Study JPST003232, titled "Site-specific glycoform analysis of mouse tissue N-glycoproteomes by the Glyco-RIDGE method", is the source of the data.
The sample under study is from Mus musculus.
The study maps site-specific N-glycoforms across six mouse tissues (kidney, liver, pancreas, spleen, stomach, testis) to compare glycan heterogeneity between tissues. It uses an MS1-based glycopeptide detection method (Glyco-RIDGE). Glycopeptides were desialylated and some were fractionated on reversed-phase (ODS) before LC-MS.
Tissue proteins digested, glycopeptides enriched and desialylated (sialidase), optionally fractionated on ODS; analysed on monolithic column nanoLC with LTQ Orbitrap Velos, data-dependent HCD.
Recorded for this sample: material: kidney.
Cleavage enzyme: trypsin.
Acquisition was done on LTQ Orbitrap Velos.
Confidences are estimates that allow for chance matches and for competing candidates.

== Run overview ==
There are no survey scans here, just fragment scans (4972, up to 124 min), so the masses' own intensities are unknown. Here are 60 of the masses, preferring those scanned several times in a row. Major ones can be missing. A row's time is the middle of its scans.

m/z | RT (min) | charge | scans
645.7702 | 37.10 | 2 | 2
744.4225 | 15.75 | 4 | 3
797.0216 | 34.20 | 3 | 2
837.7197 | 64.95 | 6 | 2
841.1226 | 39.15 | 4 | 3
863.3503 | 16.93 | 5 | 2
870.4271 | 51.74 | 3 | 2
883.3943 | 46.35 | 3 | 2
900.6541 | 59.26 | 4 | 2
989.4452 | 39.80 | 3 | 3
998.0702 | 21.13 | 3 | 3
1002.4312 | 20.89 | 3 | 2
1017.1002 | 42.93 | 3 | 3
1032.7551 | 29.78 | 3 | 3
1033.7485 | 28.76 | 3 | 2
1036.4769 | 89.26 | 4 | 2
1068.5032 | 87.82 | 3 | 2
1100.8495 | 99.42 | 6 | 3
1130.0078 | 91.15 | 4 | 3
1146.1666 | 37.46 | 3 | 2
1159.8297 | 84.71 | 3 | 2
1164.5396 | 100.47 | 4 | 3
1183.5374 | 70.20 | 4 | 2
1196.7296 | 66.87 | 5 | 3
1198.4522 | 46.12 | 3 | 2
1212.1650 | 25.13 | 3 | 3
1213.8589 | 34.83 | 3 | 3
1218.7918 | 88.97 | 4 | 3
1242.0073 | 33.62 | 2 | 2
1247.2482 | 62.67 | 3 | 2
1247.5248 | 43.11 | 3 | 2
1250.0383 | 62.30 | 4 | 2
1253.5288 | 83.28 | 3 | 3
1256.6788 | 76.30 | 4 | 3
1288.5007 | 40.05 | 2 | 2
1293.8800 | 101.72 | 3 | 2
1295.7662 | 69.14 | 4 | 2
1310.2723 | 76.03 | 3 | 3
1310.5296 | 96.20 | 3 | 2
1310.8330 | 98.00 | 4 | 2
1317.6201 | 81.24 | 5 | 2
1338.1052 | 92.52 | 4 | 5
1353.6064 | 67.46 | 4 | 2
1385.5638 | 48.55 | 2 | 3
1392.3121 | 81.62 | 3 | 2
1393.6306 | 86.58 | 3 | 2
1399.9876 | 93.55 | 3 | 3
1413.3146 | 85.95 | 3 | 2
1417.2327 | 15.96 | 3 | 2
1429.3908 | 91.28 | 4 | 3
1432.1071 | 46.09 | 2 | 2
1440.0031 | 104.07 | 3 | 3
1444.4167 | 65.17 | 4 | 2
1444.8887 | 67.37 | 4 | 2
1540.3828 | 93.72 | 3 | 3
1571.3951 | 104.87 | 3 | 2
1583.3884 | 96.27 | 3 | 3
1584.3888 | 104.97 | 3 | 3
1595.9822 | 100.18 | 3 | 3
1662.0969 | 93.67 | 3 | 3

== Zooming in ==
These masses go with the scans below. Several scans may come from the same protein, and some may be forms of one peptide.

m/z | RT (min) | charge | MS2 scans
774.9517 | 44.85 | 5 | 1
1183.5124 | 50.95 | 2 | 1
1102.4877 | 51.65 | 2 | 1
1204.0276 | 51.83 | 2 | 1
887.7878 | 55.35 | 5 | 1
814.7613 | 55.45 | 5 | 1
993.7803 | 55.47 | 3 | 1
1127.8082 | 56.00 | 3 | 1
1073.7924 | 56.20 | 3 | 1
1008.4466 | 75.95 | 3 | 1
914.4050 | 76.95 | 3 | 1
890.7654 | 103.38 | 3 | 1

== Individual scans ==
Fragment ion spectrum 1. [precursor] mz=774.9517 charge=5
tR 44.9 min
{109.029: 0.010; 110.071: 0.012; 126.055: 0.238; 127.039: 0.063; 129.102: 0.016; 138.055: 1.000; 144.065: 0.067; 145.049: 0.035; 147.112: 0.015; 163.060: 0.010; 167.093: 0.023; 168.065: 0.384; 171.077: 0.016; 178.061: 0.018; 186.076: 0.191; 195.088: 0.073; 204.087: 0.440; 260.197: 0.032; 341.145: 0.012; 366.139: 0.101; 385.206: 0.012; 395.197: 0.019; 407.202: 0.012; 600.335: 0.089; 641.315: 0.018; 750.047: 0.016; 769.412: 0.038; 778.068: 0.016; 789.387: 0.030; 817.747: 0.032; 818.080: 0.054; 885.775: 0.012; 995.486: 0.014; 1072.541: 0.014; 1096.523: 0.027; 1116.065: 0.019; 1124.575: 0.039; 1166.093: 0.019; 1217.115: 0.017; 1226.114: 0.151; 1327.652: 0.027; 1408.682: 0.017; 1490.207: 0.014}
Marked peaks:
H immonium 110.071
y1-H2O 129.102
HexNAc fragment oxonium 138.055
HexNAc fragment oxonium 144.065
y1 147.112
HexNAc-2H2O oxonium 168.065
HexNAc-H2O oxonium 186.076
HexNAc oxonium 204.087
y2 260.197
internal PGAD 341.145
HexHexNAc oxonium 366.139
b6(2+) 385.206
b3 407.202
y6 600.335
b5 641.315
Y0(3+) 750.047
b6 769.412
Y1(3+) 817.747
Y1(3+) M+1 818.080
y19-NH3(2+) 1072.541
Y0(2+) 1124.575
Y1(2+) 1226.114
Y2(2+) 1327.652
Y3(2+) 1408.682
Proposed peptides:
1. SRYPHKPEIN(HexNAc4Hex5)STTHPGADLK - 90%

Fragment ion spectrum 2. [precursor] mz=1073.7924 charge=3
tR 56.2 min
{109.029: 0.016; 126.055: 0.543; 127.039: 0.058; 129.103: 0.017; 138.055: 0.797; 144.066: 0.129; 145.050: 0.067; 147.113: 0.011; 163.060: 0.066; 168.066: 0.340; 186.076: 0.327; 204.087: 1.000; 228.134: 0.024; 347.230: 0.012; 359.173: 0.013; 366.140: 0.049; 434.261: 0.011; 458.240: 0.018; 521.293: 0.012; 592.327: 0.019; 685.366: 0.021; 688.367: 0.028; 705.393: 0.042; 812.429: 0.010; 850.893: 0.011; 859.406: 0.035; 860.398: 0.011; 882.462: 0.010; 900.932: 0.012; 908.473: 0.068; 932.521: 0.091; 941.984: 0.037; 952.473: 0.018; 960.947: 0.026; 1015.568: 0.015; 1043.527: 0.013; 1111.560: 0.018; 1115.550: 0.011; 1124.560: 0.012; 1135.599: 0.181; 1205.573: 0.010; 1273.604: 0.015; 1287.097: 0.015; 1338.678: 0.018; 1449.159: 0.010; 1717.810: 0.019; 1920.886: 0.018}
Marked peaks:
y1-H2O 129.103
HexNAc fragment oxonium 138.055
HexNAc fragment oxonium 144.066
y1 147.113
HexNAc-2H2O oxonium 168.066
HexNAc-H2O oxonium 186.076
HexNAc oxonium 204.087
y3 347.230
HexHexNAc oxonium 366.140
y4 434.261
y5 521.293
y6 592.327
Y0(2+) 859.406
y9 952.473
Y1(2+) 960.947
y10 1115.550
y12 1273.604
Y0 1717.810
Y1 1920.886
Proposed peptides:
1. KSDN(HexNAc5Hex3)GTYSC(cam)IASSSLK - 90%

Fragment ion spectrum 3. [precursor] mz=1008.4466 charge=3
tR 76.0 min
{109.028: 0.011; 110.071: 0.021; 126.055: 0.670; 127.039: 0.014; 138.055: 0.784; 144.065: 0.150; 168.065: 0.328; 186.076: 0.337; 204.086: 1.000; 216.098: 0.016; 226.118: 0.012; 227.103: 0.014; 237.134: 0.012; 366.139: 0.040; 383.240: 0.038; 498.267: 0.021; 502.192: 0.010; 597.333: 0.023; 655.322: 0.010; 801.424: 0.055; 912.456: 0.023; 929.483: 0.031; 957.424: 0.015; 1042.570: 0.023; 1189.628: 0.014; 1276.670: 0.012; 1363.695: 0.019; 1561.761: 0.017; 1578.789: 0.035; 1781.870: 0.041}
Marked peaks:
H immonium 110.071
HexNAc fragment oxonium 138.055
HexNAc fragment oxonium 144.065
HexNAc-2H2O oxonium 168.065
HexNAc-H2O oxonium 186.076
HexNAc oxonium 204.086
b2 216.098
internal HV 237.134
HexHexNAc oxonium 366.139
y3 383.240
y4 498.267
y5 597.333
y7 801.424
y8-NH3 912.456
y8 929.483
y9 1042.570
y10 1189.628
y11 1276.670
y12 1363.695
Y0 1578.789
Y1 1781.870
Proposed peptides:
1. TNSSFIQGFVDHVK plus an N-glycan near 1445 Da; its composition is open - 90%

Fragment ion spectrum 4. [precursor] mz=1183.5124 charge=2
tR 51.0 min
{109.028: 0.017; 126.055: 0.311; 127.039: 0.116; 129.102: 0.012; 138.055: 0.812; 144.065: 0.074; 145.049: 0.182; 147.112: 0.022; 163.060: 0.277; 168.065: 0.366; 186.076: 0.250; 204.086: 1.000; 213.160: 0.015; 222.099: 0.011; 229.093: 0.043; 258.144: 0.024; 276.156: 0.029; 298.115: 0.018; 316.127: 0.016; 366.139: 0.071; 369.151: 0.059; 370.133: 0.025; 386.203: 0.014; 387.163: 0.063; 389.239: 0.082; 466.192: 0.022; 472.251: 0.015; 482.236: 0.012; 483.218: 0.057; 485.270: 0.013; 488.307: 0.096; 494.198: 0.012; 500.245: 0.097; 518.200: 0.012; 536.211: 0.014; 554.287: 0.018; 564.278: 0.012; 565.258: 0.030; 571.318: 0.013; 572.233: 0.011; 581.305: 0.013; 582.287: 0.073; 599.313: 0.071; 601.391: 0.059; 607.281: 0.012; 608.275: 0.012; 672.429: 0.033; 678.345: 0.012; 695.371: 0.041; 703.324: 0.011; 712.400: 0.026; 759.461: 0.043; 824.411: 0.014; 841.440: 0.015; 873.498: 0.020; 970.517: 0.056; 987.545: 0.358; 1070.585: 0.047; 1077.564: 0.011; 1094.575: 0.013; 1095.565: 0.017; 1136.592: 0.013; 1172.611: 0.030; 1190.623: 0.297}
Marked peaks:
y1-H2O 129.102
HexNAc fragment oxonium 138.055
HexNAc fragment oxonium 144.065
y1 147.112
HexNAc-2H2O oxonium 168.065
HexNAc-H2O oxonium 186.076
HexNAc oxonium 204.086
internal LV 213.160
b2 229.093
y2-H2O 258.144
y2 276.156
b3-H2O 298.115
b3 316.127
HexHexNAc oxonium 366.139
b4-H2O 369.151
b4-NH3 370.133
internal NSAL 386.203
b4 387.163
y3 389.239
a5 472.251
b5-H2O 482.236
b5-NH3 483.218
y4 488.307
b5 500.245
a6 571.318
b6-H2O 581.305
b6-NH3 582.287
b6 599.313
y5 601.391
y6 672.429
b7-NH3 695.371
b7 712.400
y7 759.461
b8-NH3 824.411
b8 841.440
y8 873.498
Y0 987.545
Y1 1190.623
Proposed peptides:
1. N(HexNAc2Hex6)NSALVLEK - 90%

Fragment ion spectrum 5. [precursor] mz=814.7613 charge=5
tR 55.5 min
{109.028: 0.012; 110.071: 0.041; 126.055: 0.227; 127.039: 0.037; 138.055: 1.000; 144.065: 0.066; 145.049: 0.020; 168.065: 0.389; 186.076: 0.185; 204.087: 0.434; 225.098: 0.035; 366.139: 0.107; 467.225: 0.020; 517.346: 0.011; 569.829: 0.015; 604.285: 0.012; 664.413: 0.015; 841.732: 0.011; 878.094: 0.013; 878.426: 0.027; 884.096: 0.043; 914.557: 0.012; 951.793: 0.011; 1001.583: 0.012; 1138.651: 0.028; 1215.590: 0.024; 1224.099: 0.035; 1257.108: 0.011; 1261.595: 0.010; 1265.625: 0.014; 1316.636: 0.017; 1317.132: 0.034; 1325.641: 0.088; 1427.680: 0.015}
Marked peaks:
H immonium 110.071
HexNAc fragment oxonium 138.055
HexNAc fragment oxonium 144.065
HexNAc-2H2O oxonium 168.065
HexNAc-H2O oxonium 186.076
HexNAc oxonium 204.087
b2 225.098
HexHexNAc oxonium 366.139
b4 467.225
y4 517.346
y9(2+) 569.829
b5 604.285
y5 664.413
Y1(3+) 884.096
y7 914.557
Y2(3+) 951.793
y8 1001.583
y9 1138.651
Y0(2+) 1224.099
Y1(2+) 1325.641
Proposed peptides:
1. HSIEHFNN(HexNAc4Hex5)NTDHSHLFTLRK - 90%

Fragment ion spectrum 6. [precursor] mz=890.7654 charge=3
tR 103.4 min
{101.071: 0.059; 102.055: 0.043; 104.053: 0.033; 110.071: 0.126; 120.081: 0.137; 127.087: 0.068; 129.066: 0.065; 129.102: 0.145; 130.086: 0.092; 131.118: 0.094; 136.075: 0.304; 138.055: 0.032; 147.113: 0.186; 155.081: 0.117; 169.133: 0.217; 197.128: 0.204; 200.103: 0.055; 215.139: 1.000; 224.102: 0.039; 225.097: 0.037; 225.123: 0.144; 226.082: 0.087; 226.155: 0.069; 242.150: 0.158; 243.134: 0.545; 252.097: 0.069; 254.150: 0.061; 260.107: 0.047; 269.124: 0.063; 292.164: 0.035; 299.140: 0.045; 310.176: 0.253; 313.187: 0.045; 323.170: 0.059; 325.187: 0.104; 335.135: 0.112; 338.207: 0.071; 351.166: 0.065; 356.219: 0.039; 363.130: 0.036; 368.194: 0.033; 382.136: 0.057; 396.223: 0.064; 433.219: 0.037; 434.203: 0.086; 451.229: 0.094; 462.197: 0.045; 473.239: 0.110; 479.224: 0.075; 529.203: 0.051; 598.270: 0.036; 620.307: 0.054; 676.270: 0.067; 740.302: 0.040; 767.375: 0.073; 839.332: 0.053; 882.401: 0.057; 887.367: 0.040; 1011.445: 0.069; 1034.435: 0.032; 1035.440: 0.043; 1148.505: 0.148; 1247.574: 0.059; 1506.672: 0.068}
Marked peaks:
Q immonium 101.071
a1 102.055
M immonium 104.053
H immonium 110.071
F immonium 120.081
internal GP-CO 127.087
y1-H2O 129.102
y1-NH3 130.086
Y immonium 136.075
y1 147.113
internal GP 155.081
internal PV-CO 169.133
internal PV 197.128
internal QA 200.103
a2 215.139
b2-H2O 225.123
internal IQ 242.150
b2 243.134
internal GPV 254.150
internal MQ 260.107
y2-H2O 292.164
y2 310.176
internal QAI 313.187
internal PVQ 325.187
b3-H2O 338.207
b3 356.219
internal HED 382.136
internal PVQA 396.223
y3 473.239
internal HEDF 529.203
y4 620.307
y5 767.375
y6 882.401
y7 1011.445
y8 1148.505
y9 1247.574
y11 1506.672
Proposed peptides:
1. EIIQN(deam)GPVQAIMQVHEDFFYYK - 85%

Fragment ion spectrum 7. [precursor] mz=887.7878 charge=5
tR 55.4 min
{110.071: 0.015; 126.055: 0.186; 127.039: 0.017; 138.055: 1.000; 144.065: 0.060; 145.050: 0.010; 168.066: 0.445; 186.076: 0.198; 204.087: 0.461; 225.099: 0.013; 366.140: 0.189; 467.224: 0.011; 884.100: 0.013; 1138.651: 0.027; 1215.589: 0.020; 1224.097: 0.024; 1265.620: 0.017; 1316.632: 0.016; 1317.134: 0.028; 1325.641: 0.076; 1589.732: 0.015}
Marked peaks: nothing assigned
Proposed peptides: unassigned

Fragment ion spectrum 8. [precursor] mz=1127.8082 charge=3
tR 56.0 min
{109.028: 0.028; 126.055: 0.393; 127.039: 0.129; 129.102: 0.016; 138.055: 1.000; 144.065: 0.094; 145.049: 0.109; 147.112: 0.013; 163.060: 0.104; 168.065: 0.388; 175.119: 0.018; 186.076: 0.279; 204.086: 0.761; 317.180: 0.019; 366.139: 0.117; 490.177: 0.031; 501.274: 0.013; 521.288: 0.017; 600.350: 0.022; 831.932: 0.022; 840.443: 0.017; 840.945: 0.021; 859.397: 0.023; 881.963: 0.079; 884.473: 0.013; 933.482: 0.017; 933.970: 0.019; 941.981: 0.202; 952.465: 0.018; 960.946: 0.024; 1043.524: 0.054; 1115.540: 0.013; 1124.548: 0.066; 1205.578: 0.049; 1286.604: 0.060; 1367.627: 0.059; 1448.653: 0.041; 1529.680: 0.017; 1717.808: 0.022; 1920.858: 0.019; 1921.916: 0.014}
Marked peaks:
y1-H2O 129.102
HexNAc fragment oxonium 138.055
HexNAc fragment oxonium 144.065
y1 147.112
HexNAc-2H2O oxonium 168.065
HexNAc-H2O oxonium 186.076
HexNAc oxonium 204.086
HexHexNAc oxonium 366.139
y5 521.288
Y0(2+) 859.397
y9 952.465
Y1(2+) 960.946
y10 1115.540
Y0 1717.808
Y1 1920.858
Proposed peptides:
1. KSDN(HexNAc5Hex4)GTYSC(cam)IASSSLK - 90%

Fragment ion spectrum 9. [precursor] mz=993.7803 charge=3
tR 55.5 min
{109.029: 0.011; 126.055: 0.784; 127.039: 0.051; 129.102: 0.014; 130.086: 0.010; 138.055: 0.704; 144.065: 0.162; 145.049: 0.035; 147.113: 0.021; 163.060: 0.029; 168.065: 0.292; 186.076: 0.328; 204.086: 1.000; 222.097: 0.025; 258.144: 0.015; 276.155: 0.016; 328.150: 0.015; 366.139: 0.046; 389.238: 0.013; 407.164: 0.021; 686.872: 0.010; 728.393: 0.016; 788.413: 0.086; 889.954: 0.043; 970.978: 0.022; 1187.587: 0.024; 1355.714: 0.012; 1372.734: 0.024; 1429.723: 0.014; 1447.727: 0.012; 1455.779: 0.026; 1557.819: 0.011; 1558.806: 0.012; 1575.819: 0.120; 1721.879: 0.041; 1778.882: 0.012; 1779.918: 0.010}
Marked peaks:
y1-H2O 129.102
y1-NH3 130.086
HexNAc fragment oxonium 138.055
HexNAc fragment oxonium 144.065
y1 147.113
HexNAc-2H2O oxonium 168.065
HexNAc-H2O oxonium 186.076
HexNAc oxonium 204.086
y2-H2O 258.144
y2 276.155
HexHexNAc oxonium 366.139
y3 389.238
Y0(2+) 686.872
Y1(2+) 788.413
Y2(2+) 889.954
Y3(2+) 970.978
Y0 1372.734
Y1 1575.819
Y1+Fuc 1721.879
Y2 1778.882
Proposed peptides:
1. ILRGVN(HexNAc4Hex4Fuc1)ESDIEK - 90%

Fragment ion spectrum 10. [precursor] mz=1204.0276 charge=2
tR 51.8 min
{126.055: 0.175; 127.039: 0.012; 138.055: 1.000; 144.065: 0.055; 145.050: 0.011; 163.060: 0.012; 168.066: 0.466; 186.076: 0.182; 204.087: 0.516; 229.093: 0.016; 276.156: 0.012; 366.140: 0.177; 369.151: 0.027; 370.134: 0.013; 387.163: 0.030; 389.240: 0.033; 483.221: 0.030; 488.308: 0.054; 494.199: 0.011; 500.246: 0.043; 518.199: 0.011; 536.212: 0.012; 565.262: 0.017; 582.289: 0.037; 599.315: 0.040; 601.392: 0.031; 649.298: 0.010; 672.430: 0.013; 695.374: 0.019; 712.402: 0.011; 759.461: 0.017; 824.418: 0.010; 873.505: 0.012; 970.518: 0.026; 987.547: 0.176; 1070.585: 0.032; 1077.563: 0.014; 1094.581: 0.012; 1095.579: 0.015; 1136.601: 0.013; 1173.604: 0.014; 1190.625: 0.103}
Marked peaks:
HexNAc fragment oxonium 138.055
HexNAc fragment oxonium 144.065
HexNAc-2H2O oxonium 168.066
HexNAc-H2O oxonium 186.076
HexNAc oxonium 204.087
b2 229.093
y2 276.156
HexHexNAc oxonium 366.140
b4-H2O 369.151
b4-NH3 370.134
b4 387.163
y3 389.240
b5-NH3 483.221
y4 488.308
b5 500.246
b6-NH3 582.289
b6 599.315
y5 601.392
y6 672.430
b7-NH3 695.374
b7 712.402
y7 759.461
b8-NH3 824.418
y8 873.505
Y0 987.547
Y1 1190.625
Proposed peptides:
1. N(HexNAc3Hex5)NSALVLEK - 90%

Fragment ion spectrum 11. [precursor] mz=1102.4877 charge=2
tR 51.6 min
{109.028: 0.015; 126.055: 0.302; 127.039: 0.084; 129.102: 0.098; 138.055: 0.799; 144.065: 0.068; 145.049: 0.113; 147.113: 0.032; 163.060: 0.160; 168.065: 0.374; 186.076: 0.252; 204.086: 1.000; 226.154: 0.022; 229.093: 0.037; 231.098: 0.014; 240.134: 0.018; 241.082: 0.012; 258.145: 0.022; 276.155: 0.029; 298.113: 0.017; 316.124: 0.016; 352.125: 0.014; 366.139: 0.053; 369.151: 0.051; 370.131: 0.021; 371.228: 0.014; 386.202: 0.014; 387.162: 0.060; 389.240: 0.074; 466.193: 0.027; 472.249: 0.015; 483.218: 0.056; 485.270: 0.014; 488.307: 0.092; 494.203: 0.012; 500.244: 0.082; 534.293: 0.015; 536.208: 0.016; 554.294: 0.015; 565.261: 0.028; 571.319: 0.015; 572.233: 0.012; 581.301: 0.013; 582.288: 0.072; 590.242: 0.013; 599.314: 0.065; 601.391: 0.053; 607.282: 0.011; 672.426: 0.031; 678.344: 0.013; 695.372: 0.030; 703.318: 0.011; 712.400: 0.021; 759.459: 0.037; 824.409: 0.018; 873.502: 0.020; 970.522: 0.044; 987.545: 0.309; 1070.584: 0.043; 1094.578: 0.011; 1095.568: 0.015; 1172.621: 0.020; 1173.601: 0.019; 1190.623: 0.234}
Marked peaks:
y1-H2O 129.102
HexNAc fragment oxonium 138.055
HexNAc fragment oxonium 144.065
y1 147.113
HexNAc-2H2O oxonium 168.065
HexNAc-H2O oxonium 186.076
HexNAc oxonium 204.086
b2 229.093
y2-H2O 258.145
y2 276.155
b3-H2O 298.113
b3 316.124
HexHexNAc oxonium 366.139
b4-H2O 369.151
b4-NH3 370.131
y3-H2O 371.228
internal NSAL 386.202
b4 387.162
y3 389.240
a5 472.249
b5-NH3 483.218
y4 488.307
b5 500.244
a6 571.319
b6-H2O 581.301
b6-NH3 582.288
b6 599.314
y5 601.391
y6 672.426
b7-NH3 695.372
b7 712.400
y7 759.459
b8-NH3 824.409
y8 873.502
Y0 987.545
Y1 1190.623
Proposed peptides:
1. N(HexNAc2Hex5)NSALVLEK - 90%

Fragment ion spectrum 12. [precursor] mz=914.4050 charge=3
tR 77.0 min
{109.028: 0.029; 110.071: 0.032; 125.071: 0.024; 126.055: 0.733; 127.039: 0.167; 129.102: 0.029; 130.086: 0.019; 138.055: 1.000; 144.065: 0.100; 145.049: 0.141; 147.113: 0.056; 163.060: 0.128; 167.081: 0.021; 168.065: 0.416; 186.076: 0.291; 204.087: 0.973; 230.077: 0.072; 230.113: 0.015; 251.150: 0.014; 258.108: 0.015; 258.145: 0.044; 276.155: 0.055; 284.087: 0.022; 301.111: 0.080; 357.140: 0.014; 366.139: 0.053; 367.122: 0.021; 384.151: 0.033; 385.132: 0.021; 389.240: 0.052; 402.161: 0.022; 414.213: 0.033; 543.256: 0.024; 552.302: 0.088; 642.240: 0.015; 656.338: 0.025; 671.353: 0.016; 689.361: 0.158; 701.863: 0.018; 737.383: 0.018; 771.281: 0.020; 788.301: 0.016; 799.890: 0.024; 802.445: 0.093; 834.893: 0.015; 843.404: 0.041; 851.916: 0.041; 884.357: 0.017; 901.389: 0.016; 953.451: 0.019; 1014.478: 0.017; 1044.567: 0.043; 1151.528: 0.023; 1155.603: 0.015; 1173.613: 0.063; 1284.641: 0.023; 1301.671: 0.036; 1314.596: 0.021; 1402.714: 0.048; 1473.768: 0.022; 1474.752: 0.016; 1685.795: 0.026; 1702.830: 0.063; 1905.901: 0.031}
Marked peaks:
H immonium 110.071
y1-H2O 129.102
y1-NH3 130.086
HexNAc fragment oxonium 138.055
HexNAc fragment oxonium 144.065
y1 147.113
HexNAc-2H2O oxonium 168.065
HexNAc-H2O oxonium 186.076
HexNAc oxonium 204.087
b2 230.077
internal TQ 230.113
internal LH 251.150
internal QE 258.108
y2-H2O 258.145
y2 276.155
b3-NH3 284.087
b3 301.111
HexHexNAc oxonium 366.139
b4-H2O 384.151
b4-NH3 385.132
y3 389.240
b4 402.161
internal LHY 414.213
internal HYLE 543.256
y4 552.302
b6-NH3 642.240
y5-H2O 671.353
y5 689.361
y11(2+) 701.863
y12(2+) 737.383
b7-NH3 771.281
b7 788.301
y6 802.445
Y0(2+) 851.916
b8-NH3 884.357
b8 901.389
Y1(2+) 953.451
b9 1014.478
y8 1044.567
b10 1151.528
y9-H2O 1155.603
y9 1173.613
y10-NH3 1284.641
y10 1301.671
b11 1314.596
y11 1402.714
y12 1473.768
Y0 1702.830
Y1 1905.901
Proposed peptides:
1. DNATQEEILHYLEK carrying about 1038 Da of N-glycan of unsettled composition - 90%

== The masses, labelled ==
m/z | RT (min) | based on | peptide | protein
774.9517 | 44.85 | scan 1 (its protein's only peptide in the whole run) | SRYPHKPEIN(HexNAc4Hex5)STTHPGADLK | F2 (rests on one peptide)
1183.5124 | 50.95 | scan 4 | N(HexNAc2Hex6)NSALVLEK | Tmigd1
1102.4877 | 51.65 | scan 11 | N(HexNAc2Hex5)NSALVLEK | Tmigd1
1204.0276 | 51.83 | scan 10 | N(HexNAc3Hex5)NSALVLEK | Tmigd1
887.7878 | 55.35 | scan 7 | unknown | -
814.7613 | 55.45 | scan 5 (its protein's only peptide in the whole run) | HSIEHFNN(HexNAc4Hex5)NTDHSHLFTLRK | Kng1 (rests on one peptide)
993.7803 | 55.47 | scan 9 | ILRGVN(HexNAc4Hex4Fuc1)ESDIEK | Tinag
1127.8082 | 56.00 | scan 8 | KSDN(HexNAc5Hex4)GTYSC(cam)IASSSLK | Tmigd1
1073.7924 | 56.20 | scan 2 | KSDN(HexNAc5Hex3)GTYSC(cam)IASSSLK | Tmigd1
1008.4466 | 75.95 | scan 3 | TNSSFIQGFVDHVK, glycosylated (about 1445 Da of glycan, composition uncertain) | Psap
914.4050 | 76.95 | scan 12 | DNATQEEILHYLEK, glycosylated (about 1038 Da of glycan, composition uncertain) | Psap
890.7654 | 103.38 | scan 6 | EIIQN(deam)GPVQAIMQVHEDFFYYK | Tinag

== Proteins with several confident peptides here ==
- Scans 2, 4, 8, 10 and 11: 2 peptides of Transmembrane and immunoglobulin domain-containing protein 1 (Tmigd1, Q9D7L8). These scans cover residues 157-165 and 186-201 of its 261 residues.
- Scans 3 and 12: 2 peptides of Prosaposin (Psap, Q61207). These scans cover residues 79-92 and 213-226 of its 557 residues.
- Scans 6 and 9: 2 peptides of Tubulointerstitial nephritis antigen-like (Tinag, Q9WUR0). These scans cover residues 366-387 and 449-460 of its 475 residues.